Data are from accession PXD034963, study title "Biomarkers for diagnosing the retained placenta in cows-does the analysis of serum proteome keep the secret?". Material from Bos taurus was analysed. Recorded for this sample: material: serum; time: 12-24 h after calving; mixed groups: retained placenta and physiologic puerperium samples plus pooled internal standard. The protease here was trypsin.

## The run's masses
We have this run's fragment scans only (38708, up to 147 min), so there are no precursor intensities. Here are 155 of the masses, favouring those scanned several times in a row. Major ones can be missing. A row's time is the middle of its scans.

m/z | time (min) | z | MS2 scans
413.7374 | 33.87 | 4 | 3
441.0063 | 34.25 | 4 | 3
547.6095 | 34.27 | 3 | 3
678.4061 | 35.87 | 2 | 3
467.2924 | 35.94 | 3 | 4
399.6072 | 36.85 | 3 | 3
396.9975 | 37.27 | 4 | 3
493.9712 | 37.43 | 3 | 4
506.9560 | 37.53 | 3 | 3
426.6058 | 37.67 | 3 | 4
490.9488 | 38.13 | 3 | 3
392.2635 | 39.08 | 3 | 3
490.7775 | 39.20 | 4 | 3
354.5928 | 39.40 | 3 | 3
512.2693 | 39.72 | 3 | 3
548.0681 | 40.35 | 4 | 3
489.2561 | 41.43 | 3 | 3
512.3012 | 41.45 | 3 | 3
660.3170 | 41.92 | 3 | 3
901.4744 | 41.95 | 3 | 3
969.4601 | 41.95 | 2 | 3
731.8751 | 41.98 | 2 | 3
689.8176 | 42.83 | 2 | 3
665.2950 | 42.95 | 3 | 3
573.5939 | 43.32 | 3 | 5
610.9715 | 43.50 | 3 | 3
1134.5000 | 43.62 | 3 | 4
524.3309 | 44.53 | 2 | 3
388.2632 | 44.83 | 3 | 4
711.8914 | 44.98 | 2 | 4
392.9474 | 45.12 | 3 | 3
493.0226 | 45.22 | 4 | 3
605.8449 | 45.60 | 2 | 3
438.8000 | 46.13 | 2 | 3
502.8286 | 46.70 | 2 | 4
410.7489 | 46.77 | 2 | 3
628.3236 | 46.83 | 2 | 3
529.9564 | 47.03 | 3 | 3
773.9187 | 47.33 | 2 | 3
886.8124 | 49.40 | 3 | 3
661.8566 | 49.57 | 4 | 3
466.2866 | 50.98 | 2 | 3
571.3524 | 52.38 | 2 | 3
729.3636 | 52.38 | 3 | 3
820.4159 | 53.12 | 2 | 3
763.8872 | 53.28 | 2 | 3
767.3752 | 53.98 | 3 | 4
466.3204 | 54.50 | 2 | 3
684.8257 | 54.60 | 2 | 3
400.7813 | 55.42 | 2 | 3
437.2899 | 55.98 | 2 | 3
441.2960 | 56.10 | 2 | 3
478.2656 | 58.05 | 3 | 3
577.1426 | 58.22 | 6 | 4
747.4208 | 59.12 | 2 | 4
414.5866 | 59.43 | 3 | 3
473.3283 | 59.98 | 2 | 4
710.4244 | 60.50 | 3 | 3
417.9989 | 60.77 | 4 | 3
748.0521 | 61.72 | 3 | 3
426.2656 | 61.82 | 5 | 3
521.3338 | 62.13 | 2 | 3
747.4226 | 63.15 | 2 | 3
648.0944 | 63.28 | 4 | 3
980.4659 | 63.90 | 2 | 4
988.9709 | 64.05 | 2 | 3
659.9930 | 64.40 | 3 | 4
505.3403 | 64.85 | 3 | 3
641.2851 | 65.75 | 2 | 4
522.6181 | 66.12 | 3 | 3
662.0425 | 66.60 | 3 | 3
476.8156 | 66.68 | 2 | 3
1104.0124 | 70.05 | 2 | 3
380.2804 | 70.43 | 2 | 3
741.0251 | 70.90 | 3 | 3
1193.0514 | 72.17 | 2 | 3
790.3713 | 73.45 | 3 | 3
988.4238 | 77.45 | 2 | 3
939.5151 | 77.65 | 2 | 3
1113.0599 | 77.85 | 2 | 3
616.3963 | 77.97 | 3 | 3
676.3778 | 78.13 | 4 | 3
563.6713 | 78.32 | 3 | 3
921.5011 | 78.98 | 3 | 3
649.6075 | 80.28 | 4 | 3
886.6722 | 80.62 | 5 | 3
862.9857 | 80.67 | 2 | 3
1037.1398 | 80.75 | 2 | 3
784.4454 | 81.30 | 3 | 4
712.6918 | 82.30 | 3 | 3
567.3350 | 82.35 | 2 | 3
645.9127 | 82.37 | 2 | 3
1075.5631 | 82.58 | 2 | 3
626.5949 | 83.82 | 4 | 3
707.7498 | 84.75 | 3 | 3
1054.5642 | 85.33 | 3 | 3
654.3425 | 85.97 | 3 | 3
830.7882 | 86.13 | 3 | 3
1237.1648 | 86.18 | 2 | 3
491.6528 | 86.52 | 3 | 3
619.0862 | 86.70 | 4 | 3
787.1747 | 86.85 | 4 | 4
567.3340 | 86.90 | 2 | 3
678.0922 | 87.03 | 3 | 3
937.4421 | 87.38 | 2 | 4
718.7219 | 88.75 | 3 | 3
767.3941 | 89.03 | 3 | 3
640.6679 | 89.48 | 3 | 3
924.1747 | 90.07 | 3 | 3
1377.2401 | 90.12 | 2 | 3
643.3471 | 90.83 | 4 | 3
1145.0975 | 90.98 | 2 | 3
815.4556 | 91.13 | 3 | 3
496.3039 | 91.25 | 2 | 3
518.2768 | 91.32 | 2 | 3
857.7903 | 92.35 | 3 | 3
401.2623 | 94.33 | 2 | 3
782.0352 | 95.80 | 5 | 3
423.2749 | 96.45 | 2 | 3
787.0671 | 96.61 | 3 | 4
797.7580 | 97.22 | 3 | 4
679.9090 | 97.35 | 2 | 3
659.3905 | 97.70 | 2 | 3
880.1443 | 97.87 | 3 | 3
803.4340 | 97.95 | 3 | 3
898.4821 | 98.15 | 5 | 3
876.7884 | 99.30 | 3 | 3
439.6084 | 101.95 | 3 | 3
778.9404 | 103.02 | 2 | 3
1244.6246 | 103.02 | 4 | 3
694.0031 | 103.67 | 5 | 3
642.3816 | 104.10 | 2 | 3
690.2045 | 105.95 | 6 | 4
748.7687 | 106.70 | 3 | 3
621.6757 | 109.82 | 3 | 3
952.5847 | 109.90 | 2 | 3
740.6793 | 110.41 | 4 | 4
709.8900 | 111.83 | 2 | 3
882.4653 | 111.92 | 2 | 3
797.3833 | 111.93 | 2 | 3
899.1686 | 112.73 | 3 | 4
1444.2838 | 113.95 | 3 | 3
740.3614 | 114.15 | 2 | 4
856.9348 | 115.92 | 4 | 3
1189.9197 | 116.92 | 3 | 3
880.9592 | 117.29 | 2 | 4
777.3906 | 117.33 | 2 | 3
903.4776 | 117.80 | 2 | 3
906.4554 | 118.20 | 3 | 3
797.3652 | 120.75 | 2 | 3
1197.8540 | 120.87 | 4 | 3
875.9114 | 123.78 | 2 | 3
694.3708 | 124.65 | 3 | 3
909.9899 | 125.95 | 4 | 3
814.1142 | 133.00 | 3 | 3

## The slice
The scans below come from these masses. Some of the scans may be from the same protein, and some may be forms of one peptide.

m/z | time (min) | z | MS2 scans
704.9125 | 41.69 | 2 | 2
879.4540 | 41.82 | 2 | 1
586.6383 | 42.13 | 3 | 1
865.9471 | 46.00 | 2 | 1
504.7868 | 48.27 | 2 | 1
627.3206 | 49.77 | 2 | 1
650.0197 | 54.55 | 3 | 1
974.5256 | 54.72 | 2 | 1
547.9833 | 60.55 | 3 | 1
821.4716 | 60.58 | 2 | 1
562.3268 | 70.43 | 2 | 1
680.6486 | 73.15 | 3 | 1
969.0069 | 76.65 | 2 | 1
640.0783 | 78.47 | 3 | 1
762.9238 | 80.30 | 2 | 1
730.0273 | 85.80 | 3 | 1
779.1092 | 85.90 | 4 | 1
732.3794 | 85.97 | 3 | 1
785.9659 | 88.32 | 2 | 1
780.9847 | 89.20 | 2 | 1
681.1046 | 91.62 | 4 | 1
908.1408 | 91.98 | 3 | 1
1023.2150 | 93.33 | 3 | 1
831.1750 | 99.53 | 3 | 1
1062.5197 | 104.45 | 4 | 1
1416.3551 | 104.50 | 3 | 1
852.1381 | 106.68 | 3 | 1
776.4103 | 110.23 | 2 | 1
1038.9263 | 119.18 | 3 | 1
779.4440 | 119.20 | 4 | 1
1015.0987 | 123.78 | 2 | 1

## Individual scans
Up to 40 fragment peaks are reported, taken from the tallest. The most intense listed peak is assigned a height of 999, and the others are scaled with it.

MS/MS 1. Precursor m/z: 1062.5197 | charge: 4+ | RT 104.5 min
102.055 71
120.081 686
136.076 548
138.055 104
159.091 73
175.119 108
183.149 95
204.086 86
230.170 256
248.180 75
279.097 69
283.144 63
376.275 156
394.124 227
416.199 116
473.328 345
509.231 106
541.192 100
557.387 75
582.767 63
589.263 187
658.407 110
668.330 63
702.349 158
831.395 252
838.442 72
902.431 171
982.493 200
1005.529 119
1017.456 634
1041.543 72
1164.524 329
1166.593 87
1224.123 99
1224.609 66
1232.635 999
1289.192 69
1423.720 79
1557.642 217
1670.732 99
Fragment matches: y1 at 175.119, y6 at 668.330, y8 at 838.442, y10 at 982.493, y14 at 1423.720, y17^2+ at 1005.529, y21^2+ at 1232.635, b3 at 589.263, b4 at 702.349, b5 at 831.395, b6 at 902.431, b7 at 1017.456, b8 at 1164.524, b11 at 1557.642, b12 at 1670.732, y21-17^2+ at 1224.123, internal YD at 279.097, internal YDD at 394.124, internal DFYD at 541.192, Imm-E at 102.055, Imm-F at 120.081, Imm-Y at 136.076, tag ion at 230.170
ID: [TMT6plex]-EDDLEADFYDDLIPLEDNK[TMT6plex]DQEALGSGLATSSFR (90%)
Source protein: Complement component C6 (C6, Q29RU4)

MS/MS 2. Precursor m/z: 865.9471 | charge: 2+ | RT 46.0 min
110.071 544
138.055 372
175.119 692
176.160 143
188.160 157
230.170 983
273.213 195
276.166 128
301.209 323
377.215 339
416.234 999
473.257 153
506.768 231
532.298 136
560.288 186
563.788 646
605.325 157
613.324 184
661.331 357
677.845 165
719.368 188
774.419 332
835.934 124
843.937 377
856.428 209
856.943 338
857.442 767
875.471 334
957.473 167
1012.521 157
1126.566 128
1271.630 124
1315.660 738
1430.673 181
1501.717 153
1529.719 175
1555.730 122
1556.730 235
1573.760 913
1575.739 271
Fragment matches: y1 at 175.119, y2 at 276.166, y3 at 377.215, y5 at 605.325, y6 at 719.368, y7 at 856.428, y8 at 957.473, y12 at 1315.660, y13 at 1430.673, b1 at 301.209, b2 at 416.234, b3 at 473.257, b4 at 560.288, b5 at 661.331, b6 at 774.419, b7 at 875.471, b8 at 1012.521, b8^2+ at 506.768, b9 at 1126.566, b9^2+ at 563.788, b10^2+ at 613.324, b11^2+ at 677.845, a1 at 273.213, prec-18^2+ at 856.943, prec-17^2+ at 857.442, Imm-H at 110.071, tag ion at 230.170
ID: [TMT6plex]-ADGSTITHNVETTR (75%) / other (25%)

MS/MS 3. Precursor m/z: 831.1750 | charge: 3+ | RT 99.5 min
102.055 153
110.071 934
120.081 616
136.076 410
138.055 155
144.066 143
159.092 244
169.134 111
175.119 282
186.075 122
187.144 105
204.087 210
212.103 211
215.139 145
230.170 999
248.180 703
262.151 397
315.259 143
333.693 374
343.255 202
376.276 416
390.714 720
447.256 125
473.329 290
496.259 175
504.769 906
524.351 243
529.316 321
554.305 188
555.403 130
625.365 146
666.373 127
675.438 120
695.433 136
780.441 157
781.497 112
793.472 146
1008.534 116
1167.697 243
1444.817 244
Fragment matches: y1 at 175.119, y14 at 1444.817, b1 at 343.255, b5^2+ at 524.351, b9^2+ at 695.433, a1 at 315.259, Imm-F at 120.081, tag ion at 230.170
ID: [TMT6plex]-LFSLK[TMT6plex]PTSGPVLTVTLFGR (90%)
Source protein: Pantetheinase (VNN1, Q58CQ9)

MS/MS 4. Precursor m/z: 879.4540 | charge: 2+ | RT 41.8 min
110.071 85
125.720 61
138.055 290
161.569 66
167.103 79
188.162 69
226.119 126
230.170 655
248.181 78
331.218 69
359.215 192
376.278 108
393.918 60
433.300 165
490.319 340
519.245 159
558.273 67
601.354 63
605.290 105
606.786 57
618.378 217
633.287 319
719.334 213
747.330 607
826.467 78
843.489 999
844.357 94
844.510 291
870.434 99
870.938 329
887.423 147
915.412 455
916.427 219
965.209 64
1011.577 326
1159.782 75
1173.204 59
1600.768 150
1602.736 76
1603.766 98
Fragment matches: y1 at 376.278, y2 at 433.300, y3 at 490.319, y4 at 618.378, y6 at 843.489, y8 at 1011.577, b1 at 359.215, b2 at 519.245, b3 at 633.287, b4 at 747.330, b6 at 915.412, y4-17 at 601.354, y6-17 at 826.467, a1 at 331.218, a3 at 605.290, a4 at 719.334, a6 at 887.423, prec-17^2+ at 870.938, internal PQ at 226.119, tag ion at 230.170
ID: [TMT6plex]-EC[Carbamidomethyl]NNPAPQQGGK[TMT6plex] (99%)
Source protein: Complement component C6 (C6, Q29RU4)

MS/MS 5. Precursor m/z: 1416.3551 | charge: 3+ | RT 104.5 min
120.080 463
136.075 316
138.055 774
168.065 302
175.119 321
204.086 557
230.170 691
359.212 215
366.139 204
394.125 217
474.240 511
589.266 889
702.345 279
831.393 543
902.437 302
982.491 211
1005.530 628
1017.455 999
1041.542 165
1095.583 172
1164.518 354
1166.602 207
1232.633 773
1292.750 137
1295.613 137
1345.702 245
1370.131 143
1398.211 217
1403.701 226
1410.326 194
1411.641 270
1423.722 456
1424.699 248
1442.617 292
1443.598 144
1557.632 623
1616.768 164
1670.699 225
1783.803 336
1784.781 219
The same neutral mass as scan 1, at another charge and at about the same time. The peaks in common include scan 1's b8, b11, b12, y1, y10, y14, y17^2+ and y21^2+.
Fragment matches: y1 at 175.119, y10 at 982.491, y11 at 1095.583, y12 at 1166.602, y14 at 1423.722, y17^2+ at 1005.530, y21^2+ at 1232.633, y23^2+ at 1345.702, b1 at 359.212, b2 at 474.240, b3 at 589.266, b4 at 702.345, b5 at 831.393, b6 at 902.437, b7 at 1017.455, b8 at 1164.518, b10 at 1442.617, b11 at 1557.632, b12 at 1670.699, b13 at 1783.803, prec-18^3+ at 1410.326, internal YDD at 394.125, Imm-F at 120.080, Imm-Y at 136.075, tag ion at 230.170
ID: [TMT6plex]-EDDLEADFYDDLIPLEDNK[TMT6plex]DQEALGSGLATSSFR (99%)
Source protein: Complement component C6 (C6, Q29RU4)

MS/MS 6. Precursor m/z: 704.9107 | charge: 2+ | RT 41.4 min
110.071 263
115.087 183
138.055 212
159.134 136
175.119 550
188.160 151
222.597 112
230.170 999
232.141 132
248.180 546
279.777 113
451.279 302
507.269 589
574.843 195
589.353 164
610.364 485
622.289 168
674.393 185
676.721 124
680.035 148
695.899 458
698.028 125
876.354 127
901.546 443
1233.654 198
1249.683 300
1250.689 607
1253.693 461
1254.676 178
Fragment matches: y1 at 175.119, y2 at 232.141, y4 at 507.269, y5 at 622.289, b4 at 901.546, b4^2+ at 451.279, prec-17^2+ at 695.899, tag ion at 230.170
ID: [TMT6plex]-K[TMT6plex]AQDFQGR with an M+1 precursor (98%)
Source protein: Polymeric immunoglobulin receptor (PIGR, P81265)

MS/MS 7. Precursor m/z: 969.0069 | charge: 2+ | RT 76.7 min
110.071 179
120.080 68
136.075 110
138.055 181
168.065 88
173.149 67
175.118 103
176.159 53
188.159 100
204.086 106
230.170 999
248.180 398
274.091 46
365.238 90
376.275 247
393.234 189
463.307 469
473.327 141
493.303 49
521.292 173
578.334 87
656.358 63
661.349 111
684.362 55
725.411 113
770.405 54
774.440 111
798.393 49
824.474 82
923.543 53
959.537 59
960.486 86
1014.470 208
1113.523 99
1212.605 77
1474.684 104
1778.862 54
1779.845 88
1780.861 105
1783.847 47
Fragment matches: y1 at 376.275, y2 at 463.307, y3 at 578.334, y4 at 725.411, y5 at 824.474, y6 at 923.543, b1 at 393.234, b2 at 521.292, b3 at 684.362, b4 at 798.393, b6 at 1014.470, b7 at 1113.523, b8 at 1212.605, b10 at 1474.684, a1 at 365.238, a2 at 493.303, a3 at 656.358, a4 at 770.405, prec-17^2+ at 960.486, Imm-F at 120.080, Imm-Y at 136.075, tag ion at 230.170
ID: [TMT6plex]-YQYNTDVVFDSK[TMT6plex] (99%)
Source protein: Pantetheinase (VNN1, Q58CQ9)

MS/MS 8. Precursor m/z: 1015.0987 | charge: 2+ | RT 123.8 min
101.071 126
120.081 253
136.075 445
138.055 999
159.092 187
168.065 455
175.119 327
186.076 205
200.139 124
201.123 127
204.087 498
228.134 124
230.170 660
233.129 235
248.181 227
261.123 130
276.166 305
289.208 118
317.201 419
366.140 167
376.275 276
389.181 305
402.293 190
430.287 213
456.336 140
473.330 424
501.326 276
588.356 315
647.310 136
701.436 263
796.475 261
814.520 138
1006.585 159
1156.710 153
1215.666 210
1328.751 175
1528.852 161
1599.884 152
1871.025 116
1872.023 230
Fragment matches: y1 at 175.119, y2 at 276.166, y7 at 647.310, y12 at 1215.666, y13 at 1328.751, y15 at 1528.852, y16 at 1599.884, b1 at 317.201, b2 at 430.287, b3 at 501.326, b4 at 588.356, b5 at 701.436, b6 at 814.520, b9 at 1156.710, a1 at 289.208, a2 at 402.293, a3 at 473.330, prec-17^2+ at 1006.585, Imm-Q at 101.071, tag ion at 230.170
ID: [TMT6plex]-SIASLLTQILLGAGGETR (99%)
Source protein: Factor XIIa inhibitor (P50448)

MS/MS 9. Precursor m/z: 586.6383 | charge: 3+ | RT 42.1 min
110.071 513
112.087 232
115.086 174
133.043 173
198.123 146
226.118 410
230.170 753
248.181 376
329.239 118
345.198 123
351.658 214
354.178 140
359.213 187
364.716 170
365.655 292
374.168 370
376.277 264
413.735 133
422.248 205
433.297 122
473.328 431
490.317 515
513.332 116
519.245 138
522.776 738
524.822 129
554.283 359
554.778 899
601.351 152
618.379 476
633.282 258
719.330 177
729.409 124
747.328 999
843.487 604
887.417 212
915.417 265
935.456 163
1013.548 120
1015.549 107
Same neutral mass as scan 4, at another charge and at about the same time. Shared peaks include scan 4's b3, b4, b6, y1, y2, y3, y4 and y6.
Fragment matches: y1 at 376.277, y2 at 433.297, y3 at 490.317, y4 at 618.379, y6 at 843.487, y6^2+ at 422.248, b1 at 359.213, b2 at 519.245, b3 at 633.282, b4 at 747.328, b6 at 915.417, y4-17 at 601.351, y5-17 at 729.409, y6-17^2+ at 413.735, a4 at 719.330, a6 at 887.417, internal PQQ at 354.178, Imm-C(cam) at 133.043, tag ion at 230.170
ID: [TMT6plex]-EC[Carbamidomethyl]NNPAPQQGGK[TMT6plex] (99%)
Source protein: Complement component C6 (C6, Q29RU4)

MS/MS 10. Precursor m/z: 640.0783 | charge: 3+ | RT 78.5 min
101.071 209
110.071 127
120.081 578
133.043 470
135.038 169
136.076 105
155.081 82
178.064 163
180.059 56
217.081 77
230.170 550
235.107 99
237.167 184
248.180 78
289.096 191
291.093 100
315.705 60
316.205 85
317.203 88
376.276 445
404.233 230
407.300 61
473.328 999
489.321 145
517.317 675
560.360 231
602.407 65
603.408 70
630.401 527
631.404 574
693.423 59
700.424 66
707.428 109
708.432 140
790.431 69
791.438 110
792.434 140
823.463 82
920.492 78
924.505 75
Fragment matches: y1 at 376.276, b3^2+ at 407.300, tag ion at 230.170
ID: [TMT6plex]-K[TMT6plex]LLLSSLEEAK[TMT6plex] (60%) / other (40%)
Source protein: Clusterin (CLU, P17697), if the peptide is right

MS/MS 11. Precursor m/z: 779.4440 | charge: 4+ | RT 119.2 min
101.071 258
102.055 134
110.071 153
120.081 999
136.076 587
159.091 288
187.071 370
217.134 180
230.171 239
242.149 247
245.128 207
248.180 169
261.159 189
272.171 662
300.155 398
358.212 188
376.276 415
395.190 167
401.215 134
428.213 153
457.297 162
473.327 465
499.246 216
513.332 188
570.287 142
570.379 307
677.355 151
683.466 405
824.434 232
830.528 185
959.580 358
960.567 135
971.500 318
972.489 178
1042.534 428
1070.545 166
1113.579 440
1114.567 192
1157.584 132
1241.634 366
Fragment matches: y1 at 376.276, y2 at 513.332, y6 at 1070.545, b2 at 457.297, b3 at 570.379, b4 at 683.466, b5 at 830.528, b6 at 959.580, internal PFL at 358.212, Imm-Q at 101.071, Imm-E at 102.055, Imm-H at 110.071, Imm-F at 120.081, Imm-W at 159.091, tag ion at 230.171
ID: [TMT6plex]-NLLLFEVQQPFLFLLWDQQHK[TMT6plex] (90%)
Source protein: Factor XIIa inhibitor (P50448)

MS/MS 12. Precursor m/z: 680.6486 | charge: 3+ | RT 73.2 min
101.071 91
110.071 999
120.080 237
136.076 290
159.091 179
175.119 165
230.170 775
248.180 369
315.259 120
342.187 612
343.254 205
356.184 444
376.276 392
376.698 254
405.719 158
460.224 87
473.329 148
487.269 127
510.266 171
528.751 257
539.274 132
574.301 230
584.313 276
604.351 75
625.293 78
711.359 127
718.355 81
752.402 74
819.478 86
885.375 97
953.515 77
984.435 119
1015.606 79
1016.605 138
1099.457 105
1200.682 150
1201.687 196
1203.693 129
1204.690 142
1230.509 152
Fragment matches: y1 at 175.119, y4 at 510.266, y5 at 625.293, y7 at 885.375, y8 at 984.435, y10 at 1230.509, b2 at 487.269, b3 at 574.301, b4 at 711.359, b4^2+ at 356.184, b5^2+ at 405.719, b7^2+ at 528.751, Imm-Q at 101.071, Imm-H at 110.071, Imm-F at 120.080, tag ion at 230.170
ID: [TMT6plex]-EQSHVMDVMEDSFTR (99%)
Source protein: Clusterin (CLU, P17697)

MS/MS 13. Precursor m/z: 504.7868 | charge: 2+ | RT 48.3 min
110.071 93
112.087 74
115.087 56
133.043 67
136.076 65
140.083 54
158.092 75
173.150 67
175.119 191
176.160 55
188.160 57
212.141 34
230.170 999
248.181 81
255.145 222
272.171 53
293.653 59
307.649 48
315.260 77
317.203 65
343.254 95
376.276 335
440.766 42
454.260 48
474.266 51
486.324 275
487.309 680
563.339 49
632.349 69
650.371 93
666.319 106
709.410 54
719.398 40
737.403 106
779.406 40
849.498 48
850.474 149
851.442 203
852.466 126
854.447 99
Fragment matches: y1 at 175.119, y2 at 272.171, y6 at 666.319, b1 at 343.254, b3 at 563.339, b4 at 650.371, b5 at 737.403, y1-17 at 158.092, y2-17 at 255.145, b5-18 at 719.398, a1 at 315.260, a5 at 709.410, Imm-R-17 at 112.087, Imm-Y at 136.076, tag ion at 230.170
ID: [TMT6plex]-LYGSSPR (98%)
Source protein: Factor XIIa inhibitor (P50448)

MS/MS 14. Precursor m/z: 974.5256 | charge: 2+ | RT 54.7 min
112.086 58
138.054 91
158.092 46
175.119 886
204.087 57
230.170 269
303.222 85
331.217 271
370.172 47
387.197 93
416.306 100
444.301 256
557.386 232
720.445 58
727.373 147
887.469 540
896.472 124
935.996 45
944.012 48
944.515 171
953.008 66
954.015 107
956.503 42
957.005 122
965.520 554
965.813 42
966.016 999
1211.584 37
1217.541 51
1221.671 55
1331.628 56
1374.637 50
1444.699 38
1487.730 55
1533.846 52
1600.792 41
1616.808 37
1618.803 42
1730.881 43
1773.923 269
Fragment matches: y1 at 175.119, y3 at 387.197, y7 at 727.373, b1 at 331.217, b2 at 444.301, b3 at 557.386, b4 at 720.445, b9 at 1221.671, b15 at 1773.923, b15^2+ at 887.469, y1-17 at 158.092, y3-17 at 370.172, y12-17 at 1211.584, y13-17 at 1374.637, y14-17 at 1487.730, y15-17 at 1600.792, a1 at 303.222, a2 at 416.306, prec-18^2+ at 965.520, prec-17^2+ at 966.016, Imm-R-17 at 112.086, tag ion at 230.170
ID: [TMT6plex]-TIIYSGNSRPSGVPDR (85%) / other (15%)

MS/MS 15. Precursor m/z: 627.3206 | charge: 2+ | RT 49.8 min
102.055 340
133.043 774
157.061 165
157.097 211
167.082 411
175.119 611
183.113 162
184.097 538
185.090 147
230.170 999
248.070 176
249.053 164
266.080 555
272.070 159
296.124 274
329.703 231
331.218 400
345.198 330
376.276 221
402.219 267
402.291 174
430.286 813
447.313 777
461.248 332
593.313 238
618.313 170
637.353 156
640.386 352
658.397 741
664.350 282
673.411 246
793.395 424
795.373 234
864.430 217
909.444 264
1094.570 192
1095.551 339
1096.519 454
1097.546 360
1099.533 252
Fragment matches: y1 at 175.119, y4 at 461.248, y8 at 909.444, b1 at 345.198, b3 at 593.313, b4 at 664.350, b5 at 793.395, b6 at 864.430, prec-18^2+ at 618.313, Imm-E at 102.055, tag ion at 230.170
ID: [TMT6plex]-DTFAEASQR (99%)
Source protein: Factor XIIa inhibitor (P50448)

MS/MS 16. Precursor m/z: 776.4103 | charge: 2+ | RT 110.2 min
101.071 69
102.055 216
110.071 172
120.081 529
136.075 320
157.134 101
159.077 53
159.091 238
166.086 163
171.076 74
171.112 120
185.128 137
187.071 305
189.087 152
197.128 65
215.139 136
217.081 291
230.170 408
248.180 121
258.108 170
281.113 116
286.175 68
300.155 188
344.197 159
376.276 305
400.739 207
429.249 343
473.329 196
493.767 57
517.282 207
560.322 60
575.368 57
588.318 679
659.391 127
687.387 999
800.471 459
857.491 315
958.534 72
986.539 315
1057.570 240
Fragment matches: y1 at 166.086, y2 at 281.113, b3 at 517.282, b4 at 588.318, b5 at 687.387, b6 at 800.471, b7 at 857.491, b8 at 986.539, b9 at 1057.570, a4 at 560.322, a5 at 659.391, a8 at 958.534, internal AL-28 at 157.134, internal GE-28 at 159.077, internal AV at 171.112, internal AL at 185.128, internal GE at 187.071, internal TD-28 at 189.087, internal LT-18 at 197.128, internal LT at 215.139, internal TD at 217.081, internal GEA at 258.108, internal ALT at 286.175, internal EAV at 300.155, Imm-E at 102.055, Imm-F at 120.081, tag ion at 230.170
ID: [TMT6plex]-SAEAVLGEALTDF (99%)
Source protein: Factor XIIa inhibitor (P50448)

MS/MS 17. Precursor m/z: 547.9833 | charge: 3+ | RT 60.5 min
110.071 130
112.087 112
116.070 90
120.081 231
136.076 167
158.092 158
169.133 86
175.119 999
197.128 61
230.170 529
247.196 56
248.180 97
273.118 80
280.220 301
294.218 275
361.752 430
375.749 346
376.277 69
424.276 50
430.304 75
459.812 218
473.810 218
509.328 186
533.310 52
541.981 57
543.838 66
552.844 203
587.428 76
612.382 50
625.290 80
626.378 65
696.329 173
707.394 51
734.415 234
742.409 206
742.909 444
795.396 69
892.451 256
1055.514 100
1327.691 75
Fragment matches: y1 at 175.119, y5 at 625.290, y6 at 696.329, y7 at 795.396, y8 at 892.451, y9 at 1055.514, b1 at 587.428, b1^2+ at 294.218, b2^2+ at 375.749, b3^2+ at 424.276, b4^2+ at 473.810, b5^2+ at 509.328, b6^2+ at 552.844, b7^2+ at 626.378, b9^2+ at 734.415, y1-17 at 158.092, y2-17 at 273.118, b6-18^2+ at 543.838, prec-18^3+ at 541.981, internal PV-28 at 169.133, internal PV at 197.128, Imm-R-17 at 112.087, Imm-F at 120.081, Imm-Y at 136.076, tag ion at 230.170
ID: [TMT6plex]-K[TMT6plex]YPVASFTDR (99%)
Source protein: Factor XIIa inhibitor (P50448)

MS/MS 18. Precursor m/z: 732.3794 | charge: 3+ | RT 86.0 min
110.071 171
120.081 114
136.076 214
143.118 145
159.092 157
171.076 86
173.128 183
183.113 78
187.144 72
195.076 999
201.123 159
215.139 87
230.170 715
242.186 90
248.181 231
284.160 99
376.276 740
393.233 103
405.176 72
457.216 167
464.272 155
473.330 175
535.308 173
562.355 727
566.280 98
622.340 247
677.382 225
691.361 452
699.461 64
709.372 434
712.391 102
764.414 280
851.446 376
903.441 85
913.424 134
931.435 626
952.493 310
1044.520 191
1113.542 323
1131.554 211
Fragment matches: no ion series assigned
ID: none found

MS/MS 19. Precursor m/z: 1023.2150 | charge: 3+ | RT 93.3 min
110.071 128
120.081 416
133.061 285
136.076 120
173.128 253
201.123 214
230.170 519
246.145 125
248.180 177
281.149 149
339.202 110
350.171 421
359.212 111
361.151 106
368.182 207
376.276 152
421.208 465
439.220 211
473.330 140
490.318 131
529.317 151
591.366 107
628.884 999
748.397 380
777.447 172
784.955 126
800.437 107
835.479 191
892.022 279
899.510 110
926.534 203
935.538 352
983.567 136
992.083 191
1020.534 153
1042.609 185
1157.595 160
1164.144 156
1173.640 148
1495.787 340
Fragment matches: y1 at 133.061, y2 at 246.145, b1 at 359.212, b6 at 800.437, b7 at 899.510, b8^2+ at 628.884, b11^2+ at 784.955, b12^2+ at 835.479, b13^2+ at 892.022, b14^2+ at 935.538, b15^2+ at 992.083, b16^2+ at 1042.609, b14-18^2+ at 926.534, b15-17^2+ at 983.567, b18-18^2+ at 1164.144, internal SL-28 at 173.128, internal SL at 201.123, Imm-F at 120.081, tag ion at 230.170
ID: [TMT6plex]-ESGPSLVK[TMT6plex]PSQTLSLTC[Carbamidomethyl]TVSGFSLN (99%)
Source protein: Ig heavy chain variable region (A0A6B9SBI8)

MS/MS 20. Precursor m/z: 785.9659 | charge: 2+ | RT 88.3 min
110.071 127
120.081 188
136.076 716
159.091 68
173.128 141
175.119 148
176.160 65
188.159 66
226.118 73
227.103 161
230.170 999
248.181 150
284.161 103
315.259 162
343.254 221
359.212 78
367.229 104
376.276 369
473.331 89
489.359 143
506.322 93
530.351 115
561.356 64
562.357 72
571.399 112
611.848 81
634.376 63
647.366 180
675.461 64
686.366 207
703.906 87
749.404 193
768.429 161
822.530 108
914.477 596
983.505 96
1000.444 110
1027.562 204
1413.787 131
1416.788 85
Fragment matches: y1 at 376.276, y2 at 489.359, y4 at 675.461, y5 at 822.530, b1 at 343.254, b2 at 506.322, b3 at 634.376, b4 at 749.404, b6 at 983.505, y3-17 at 571.399, a1 at 315.259, Imm-F at 120.081, Imm-Y at 136.076, tag ion at 230.170
ID: [TMT6plex]-LYQDFSVLK[TMT6plex] (99%)
Source protein: Factor XIIa inhibitor (P50448)

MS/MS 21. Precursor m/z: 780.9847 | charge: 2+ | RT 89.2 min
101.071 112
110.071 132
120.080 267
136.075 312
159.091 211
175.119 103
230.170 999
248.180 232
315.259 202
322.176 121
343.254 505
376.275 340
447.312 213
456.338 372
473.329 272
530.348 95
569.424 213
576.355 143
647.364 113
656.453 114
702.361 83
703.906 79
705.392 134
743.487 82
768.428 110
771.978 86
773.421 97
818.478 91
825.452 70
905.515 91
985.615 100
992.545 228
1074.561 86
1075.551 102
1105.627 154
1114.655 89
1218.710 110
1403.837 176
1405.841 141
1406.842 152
Fragment matches: y1 at 376.275, y2 at 447.312, y3 at 576.355, y4 at 705.392, y5 at 818.478, y6 at 905.515, y7 at 992.545, y8 at 1105.627, y9 at 1218.710, b1 at 343.254, b2 at 456.338, b3 at 569.424, b4 at 656.453, b5 at 743.487, b7 at 985.615, b8 at 1114.655, a1 at 315.259, prec-18^2+ at 771.978, tag ion at 230.170
ID: [TMT6plex]-LLLSSLEEAK[TMT6plex] (99%)
Source protein: Clusterin (CLU, P17697)

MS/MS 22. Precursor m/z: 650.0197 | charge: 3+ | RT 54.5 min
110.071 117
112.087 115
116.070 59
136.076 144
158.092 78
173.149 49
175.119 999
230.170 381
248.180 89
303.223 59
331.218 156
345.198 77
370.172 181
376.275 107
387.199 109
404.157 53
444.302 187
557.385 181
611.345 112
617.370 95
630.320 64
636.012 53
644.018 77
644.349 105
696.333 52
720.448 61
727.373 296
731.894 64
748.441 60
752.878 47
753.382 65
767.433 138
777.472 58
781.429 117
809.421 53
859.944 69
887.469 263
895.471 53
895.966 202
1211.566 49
Fragment matches: y1 at 175.119, y3 at 387.199, y6 at 630.320, y7 at 727.373, y13^2+ at 696.333, y14^2+ at 752.878, y15^2+ at 809.421, b1 at 331.218, b2 at 444.302, b3 at 557.385, b4 at 720.448, b5 at 777.472, b9^2+ at 611.345, b12^2+ at 731.894, b13^2+ at 781.429, b15^2+ at 887.469, y1-17 at 158.092, y3-17 at 370.172, y12-17 at 1211.566, a1 at 303.223, prec-18^3+ at 644.018, prec-17^3+ at 644.349, Imm-R-17 at 112.087, Imm-Y at 136.076, tag ion at 230.170, y14^2+ iso1 at 753.382
ID: [TMT6plex]-TIIYGSSNRPSGVPDR (95%) / [TMT6plex]-TIIYSGNSRPSGVPDR (5%)
Source protein: Ig lamda chain variable region (A0A6B9SBM1)

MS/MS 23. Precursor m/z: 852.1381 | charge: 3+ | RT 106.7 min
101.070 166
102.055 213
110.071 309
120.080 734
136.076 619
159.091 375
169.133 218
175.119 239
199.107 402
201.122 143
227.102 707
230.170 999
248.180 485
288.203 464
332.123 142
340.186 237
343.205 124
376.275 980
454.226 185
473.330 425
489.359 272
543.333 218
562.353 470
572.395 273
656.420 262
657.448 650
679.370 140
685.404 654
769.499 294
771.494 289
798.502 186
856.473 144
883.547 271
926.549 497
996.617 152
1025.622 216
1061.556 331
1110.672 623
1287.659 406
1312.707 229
Fragment matches: y1 at 175.119, y2 at 288.203, y9 at 1061.556, y11 at 1287.659, b4 at 685.404, b5 at 798.502, b6 at 926.549, b7 at 1025.622, internal LEP at 340.186, Imm-Q at 101.070, Imm-E at 102.055, Imm-Y at 136.076, tag ion at 230.170
ID: [TMT6plex]-INIDLQVLEPEPELVYGDLR (90%)
Source protein: Polymeric immunoglobulin receptor (PIGR, P81265)

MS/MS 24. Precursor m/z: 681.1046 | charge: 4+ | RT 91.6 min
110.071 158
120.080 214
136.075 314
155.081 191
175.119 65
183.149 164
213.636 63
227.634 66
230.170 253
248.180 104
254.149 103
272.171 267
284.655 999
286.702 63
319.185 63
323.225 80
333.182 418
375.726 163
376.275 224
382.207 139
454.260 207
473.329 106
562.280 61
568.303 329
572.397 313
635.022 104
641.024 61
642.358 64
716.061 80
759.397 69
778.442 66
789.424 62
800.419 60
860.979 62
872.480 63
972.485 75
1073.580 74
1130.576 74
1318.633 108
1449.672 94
Fragment matches: y1 at 175.119, y2 at 272.171, y6 at 642.358, y7 at 789.424, y10 at 1130.576, y12 at 1318.633, y13 at 1449.672, y18^2+ at 972.485, b2 at 454.260, b2^2+ at 227.634, b3 at 568.303, b3^2+ at 284.655, b4^2+ at 333.182, b5 at 778.442, internal PG at 155.081, internal PGV at 254.149, internal PGVQ at 382.207, Imm-H at 110.071, Imm-F at 120.080, tag ion at 230.170
ID: [TMT6plex]-SHNPIPGVQLMGMGFHFLAGEPR (99%)
Source protein: Complement component C6 (C6, Q29RU4)

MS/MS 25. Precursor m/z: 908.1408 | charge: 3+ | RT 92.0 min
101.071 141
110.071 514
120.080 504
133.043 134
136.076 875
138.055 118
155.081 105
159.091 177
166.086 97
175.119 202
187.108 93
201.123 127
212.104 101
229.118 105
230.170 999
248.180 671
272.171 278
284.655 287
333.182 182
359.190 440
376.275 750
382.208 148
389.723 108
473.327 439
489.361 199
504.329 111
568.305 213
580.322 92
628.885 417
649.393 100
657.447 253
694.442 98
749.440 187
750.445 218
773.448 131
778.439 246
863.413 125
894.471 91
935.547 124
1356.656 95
Fragment matches: y1 at 175.119, y2 at 272.171, b3 at 568.305, b3^2+ at 284.655, b4^2+ at 333.182, b5 at 778.439, b5^2+ at 389.723, b9^2+ at 580.322, a5 at 750.445, internal PGVQ at 382.208, Imm-Q at 101.071, Imm-H at 110.071, Imm-F at 120.080, tag ion at 230.170
ID: [TMT6plex]-SHNPIPGVQLMGMGFHFLAGEPR with an M+1 precursor (80%) / other (20%)
Source protein: Complement component C6 (C6, Q29RU4), if the peptide is right

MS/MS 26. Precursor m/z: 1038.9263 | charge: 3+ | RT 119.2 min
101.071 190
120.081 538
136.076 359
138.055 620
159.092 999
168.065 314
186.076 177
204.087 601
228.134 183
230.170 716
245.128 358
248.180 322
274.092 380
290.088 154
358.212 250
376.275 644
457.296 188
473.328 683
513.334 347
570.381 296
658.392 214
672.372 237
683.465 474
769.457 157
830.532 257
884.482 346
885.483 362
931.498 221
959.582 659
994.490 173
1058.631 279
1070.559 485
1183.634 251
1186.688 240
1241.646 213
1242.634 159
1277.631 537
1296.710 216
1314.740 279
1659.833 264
The same neutral mass as scan 11, at another charge and at about the same time. Shared peaks include that scan's b2, b3, b4, b5, b6, y1, y2 and y6.
Fragment matches: y1 at 376.275, y2 at 513.334, y4 at 769.457, y5 at 884.482, y6 at 1070.559, y7 at 1183.634, y8 at 1296.710, b2 at 457.296, b3 at 570.381, b4 at 683.465, b5 at 830.532, b6 at 959.582, b7 at 1058.631, b8 at 1186.688, b9 at 1314.740, internal VQ at 228.134, internal PF at 245.128, internal PFL at 358.212, Imm-Q at 101.071, Imm-F at 120.081, Imm-W at 159.092, tag ion at 230.170, y5 iso1 at 885.483
ID: [TMT6plex]-NLLLFEVQQPFLFLLWDQQHK[TMT6plex] (99%)
Source protein: Factor XIIa inhibitor (P50448)

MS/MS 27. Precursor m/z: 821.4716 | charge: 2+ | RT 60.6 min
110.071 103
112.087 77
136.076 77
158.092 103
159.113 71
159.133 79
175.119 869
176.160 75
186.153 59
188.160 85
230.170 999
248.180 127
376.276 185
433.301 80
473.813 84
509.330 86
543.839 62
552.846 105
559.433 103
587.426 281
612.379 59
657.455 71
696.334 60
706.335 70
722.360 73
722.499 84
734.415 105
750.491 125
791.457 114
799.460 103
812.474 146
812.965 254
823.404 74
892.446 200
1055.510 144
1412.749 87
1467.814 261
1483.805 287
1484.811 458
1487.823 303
Same neutral mass as scan 17, at another charge and at about the same time. Recurring here: that scan's b1, b5^2+, b6^2+, b9^2+, y1, y6, y8 and y9.
Fragment matches: y1 at 175.119, y6 at 696.334, y8 at 892.446, y9 at 1055.510, b1 at 587.426, b2 at 750.491, b5^2+ at 509.330, b6^2+ at 552.846, b9 at 1467.814, b9^2+ at 734.415, y1-17 at 158.092, b6-18^2+ at 543.839, a1 at 559.433, a2 at 722.499, prec-18^2+ at 812.474, prec-17^2+ at 812.965, Imm-R-17 at 112.087, Imm-Y at 136.076, tag ion at 230.170
ID: [TMT6plex]-K[TMT6plex]YPVASFTDR (99%)
Source protein: Factor XIIa inhibitor (P50448)

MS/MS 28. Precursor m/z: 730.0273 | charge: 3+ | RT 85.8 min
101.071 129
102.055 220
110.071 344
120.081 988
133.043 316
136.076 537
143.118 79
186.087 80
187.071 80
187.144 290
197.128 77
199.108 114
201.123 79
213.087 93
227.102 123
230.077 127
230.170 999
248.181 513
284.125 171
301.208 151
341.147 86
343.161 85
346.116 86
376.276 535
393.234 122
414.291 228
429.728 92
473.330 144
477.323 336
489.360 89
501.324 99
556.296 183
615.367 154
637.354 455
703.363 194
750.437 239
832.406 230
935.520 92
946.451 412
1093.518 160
Fragment matches: y1 at 376.276, y2 at 477.323, y3 at 637.354, y4 at 750.437, y6 at 935.520, b1 at 393.234, b2 at 556.296, b3 at 703.363, b4 at 832.406, b5 at 946.451, b6 at 1093.518, internal GQ at 186.087, internal C[Carbamidomethyl]GQ at 346.116, Imm-Q at 101.071, Imm-E at 102.055, Imm-F at 120.081, Imm-C(cam) at 133.043, Imm-Y at 136.076, tag ion at 230.170
ID: [TMT6plex]-YYFENFC[Carbamidomethyl]GQLC[Carbamidomethyl]TK[TMT6plex] (99%)
Source protein: Complement component C6 (C6, Q29RU4)

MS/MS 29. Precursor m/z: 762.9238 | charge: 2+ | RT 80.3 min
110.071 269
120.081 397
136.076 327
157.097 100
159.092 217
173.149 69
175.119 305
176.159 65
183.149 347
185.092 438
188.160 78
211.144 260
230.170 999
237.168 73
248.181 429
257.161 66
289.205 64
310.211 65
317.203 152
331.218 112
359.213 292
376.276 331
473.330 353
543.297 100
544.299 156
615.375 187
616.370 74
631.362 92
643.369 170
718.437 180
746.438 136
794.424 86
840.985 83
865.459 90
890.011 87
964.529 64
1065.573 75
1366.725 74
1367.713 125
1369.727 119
Fragment matches: y1 at 175.119, b1 at 317.203, b4 at 631.362, b5 at 794.424, b6 at 865.459, b7 at 964.529, b8 at 1065.573, y2-17 at 257.161, a1 at 289.205, Imm-Y at 136.076, Imm-W at 159.092, tag ion at 230.170
ID: [TMT6plex]-SLNSYAVTWVR (99%)
Source protein: Ig heavy chain variable region (A0A6B9SBI8)

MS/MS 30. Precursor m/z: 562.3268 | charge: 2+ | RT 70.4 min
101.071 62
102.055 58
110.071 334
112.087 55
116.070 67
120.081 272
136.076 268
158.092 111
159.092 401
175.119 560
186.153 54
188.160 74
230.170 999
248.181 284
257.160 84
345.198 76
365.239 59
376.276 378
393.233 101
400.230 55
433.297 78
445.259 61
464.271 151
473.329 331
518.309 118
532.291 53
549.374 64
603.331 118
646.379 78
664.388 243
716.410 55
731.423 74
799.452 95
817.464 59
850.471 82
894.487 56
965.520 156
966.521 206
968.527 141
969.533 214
Against scan 29, the neutral mass is about 401.19 Da lighter. Recurring here: that scan's y1. Shifted by that mass: that scan's b5 to 393.233 (b1 here), b6 to 464.271 (b2 here), b8 to 664.388 (b4 here).
Fragment matches: y1 at 175.119, y6 at 731.423, b1 at 393.233, b2 at 464.271, b4 at 664.388, b5 at 850.471, y1-17 at 158.092, y2-17 at 257.160, b4-18 at 646.379, a1 at 365.239, Imm-R-17 at 112.087, Imm-Y at 136.076, Imm-W at 159.092, tag ion at 230.170
ID: [TMT6plex]-YAVTWVR (98%)
Source protein: Ig heavy chain variable region (A0A6B9SBI8)

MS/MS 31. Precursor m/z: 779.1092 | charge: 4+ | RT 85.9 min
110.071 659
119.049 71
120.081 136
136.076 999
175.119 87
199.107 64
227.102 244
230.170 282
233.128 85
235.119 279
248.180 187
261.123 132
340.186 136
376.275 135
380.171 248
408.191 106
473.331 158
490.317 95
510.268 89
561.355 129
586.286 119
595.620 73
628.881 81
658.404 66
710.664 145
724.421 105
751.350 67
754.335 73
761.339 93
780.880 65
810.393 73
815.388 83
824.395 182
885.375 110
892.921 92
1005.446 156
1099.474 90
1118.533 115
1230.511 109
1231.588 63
Against scan 12, the neutral mass is about 1073.48 Da heavier. The peaks in common include that scan's y1, y4, y7 and y10. Shifted by that mass, divided by the ion's charge: scan 12's b4^2+ to 892.921 (b13^2+ here).
Fragment matches: y1 at 175.119, y4 at 510.268, y6 at 754.335, y7 at 885.375, y9 at 1099.474, y10 at 1230.511, b11^2+ at 780.880, b12^2+ at 824.395, b13^2+ at 892.921, b13^3+ at 595.620, b16^3+ at 710.664, b12-18^2+ at 815.388, Imm-H at 110.071, Imm-F at 120.081, tag ion at 230.170
ID: [TMT6plex]-IDSLMENDREQSHVMDVMEDSFTR (90%)
Source protein: Clusterin (CLU, P17697)

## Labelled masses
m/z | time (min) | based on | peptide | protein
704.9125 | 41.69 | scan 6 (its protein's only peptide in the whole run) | [TMT6plex]-K[TMT6plex]AQDFQGR with an M+1 precursor | PIGR (rests on one peptide)
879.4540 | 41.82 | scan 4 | [TMT6plex]-EC[Carbamidomethyl]NNPAPQQGGK[TMT6plex] | C6
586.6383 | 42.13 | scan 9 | [TMT6plex]-EC[Carbamidomethyl]NNPAPQQGGK[TMT6plex] | C6
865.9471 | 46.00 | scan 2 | [TMT6plex]-ADGSTITHNVETTR (uncertain) | -
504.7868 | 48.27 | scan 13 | [TMT6plex]-LYGSSPR | Factor XIIa inhibitor (P50448)
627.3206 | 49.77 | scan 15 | [TMT6plex]-DTFAEASQR | Factor XIIa inhibitor (P50448)
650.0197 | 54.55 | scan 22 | [TMT6plex]-TIIYGSSNRPSGVPDR | Ig lamda chain variable region (A0A6B9SBM1)
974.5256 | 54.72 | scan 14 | [TMT6plex]-TIIYSGNSRPSGVPDR | -
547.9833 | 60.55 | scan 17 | [TMT6plex]-K[TMT6plex]YPVASFTDR | Factor XIIa inhibitor (P50448)
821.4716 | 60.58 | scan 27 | [TMT6plex]-K[TMT6plex]YPVASFTDR | Factor XIIa inhibitor (P50448)
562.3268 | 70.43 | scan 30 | [TMT6plex]-YAVTWVR | Ig heavy chain variable region (A0A6B9SBI8)
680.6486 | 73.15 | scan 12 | [TMT6plex]-EQSHVMDVMEDSFTR | CLU
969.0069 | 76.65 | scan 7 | [TMT6plex]-YQYNTDVVFDSK[TMT6plex] | VNN1
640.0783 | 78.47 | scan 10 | [TMT6plex]-K[TMT6plex]LLLSSLEEAK[TMT6plex] (uncertain) | CLU, if the peptide is right
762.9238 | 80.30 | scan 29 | [TMT6plex]-SLNSYAVTWVR | Ig heavy chain variable region (A0A6B9SBI8)
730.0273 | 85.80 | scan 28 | [TMT6plex]-YYFENFC[Carbamidomethyl]GQLC[Carbamidomethyl]TK[TMT6plex] | C6
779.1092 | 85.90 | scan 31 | [TMT6plex]-IDSLMENDREQSHVMDVMEDSFTR | CLU
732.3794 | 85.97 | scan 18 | unlabelled | -
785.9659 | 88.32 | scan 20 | [TMT6plex]-LYQDFSVLK[TMT6plex] | Factor XIIa inhibitor (P50448)
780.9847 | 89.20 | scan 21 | [TMT6plex]-LLLSSLEEAK[TMT6plex] | CLU
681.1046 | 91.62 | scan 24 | [TMT6plex]-SHNPIPGVQLMGMGFHFLAGEPR | C6
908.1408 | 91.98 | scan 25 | [TMT6plex]-SHNPIPGVQLMGMGFHFLAGEPR with an M+1 precursor (uncertain) | C6, if the peptide is right
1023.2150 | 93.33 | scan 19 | [TMT6plex]-ESGPSLVK[TMT6plex]PSQTLSLTC[Carbamidomethyl]TVSGFSLN | Ig heavy chain variable region (A0A6B9SBI8)
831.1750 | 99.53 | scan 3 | [TMT6plex]-LFSLK[TMT6plex]PTSGPVLTVTLFGR | VNN1
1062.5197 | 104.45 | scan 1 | [TMT6plex]-EDDLEADFYDDLIPLEDNK[TMT6plex]DQEALGSGLATSSFR | C6
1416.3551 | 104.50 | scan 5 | [TMT6plex]-EDDLEADFYDDLIPLEDNK[TMT6plex]DQEALGSGLATSSFR | C6
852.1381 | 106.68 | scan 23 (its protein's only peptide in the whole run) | [TMT6plex]-INIDLQVLEPEPELVYGDLR | PIGR (rests on one peptide)
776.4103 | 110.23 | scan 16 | [TMT6plex]-SAEAVLGEALTDF | Factor XIIa inhibitor (P50448)
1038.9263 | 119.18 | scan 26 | [TMT6plex]-NLLLFEVQQPFLFLLWDQQHK[TMT6plex] | Factor XIIa inhibitor (P50448)
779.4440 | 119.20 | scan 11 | [TMT6plex]-NLLLFEVQQPFLFLLWDQQHK[TMT6plex] | Factor XIIa inhibitor (P50448)
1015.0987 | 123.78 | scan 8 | [TMT6plex]-SIASLLTQILLGAGGETR | Factor XIIa inhibitor (P50448)

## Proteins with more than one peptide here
- Scans 1, 4, 5, 9, 24 and 28: 4 peptides of Complement component C6 (C6, Q29RU4). These scans cover residues 55-67, 183-205, 247-280 and 588-599 of its 932 residues. Scan 25 may belong here too.
- Scans 3 and 7: 2 peptides of Pantetheinase (VNN1, Q58CQ9). These scans cover residues 159-170 and 461-479 of its 510 residues.
- Scans 6 and 23: 2 peptides of Polymeric immunoglobulin receptor (PIGR, P81265). These scans cover residues 231-250 and 289-296 of its 757 residues.
- Scans 8, 11, 13, 15, 16, 17, 20, 26 and 27: 7 peptides of Factor XIIa inhibitor (P50448). These scans cover residues 111-123, 127-135, 147-164, 208-223, 303-312 and 435-455 of its 468 residues.
- Scans 12, 21 and 31: 3 peptides of Clusterin (CLU, P17697). These scans cover residues 63-72 and 153-176 of its 439 residues. Scan 10 may belong here too.
- Scans 19, 29 and 30: 3 peptides of Ig heavy chain variable region (A0A6B9SBI8). These scans cover residues 6-38 of its 131 residues.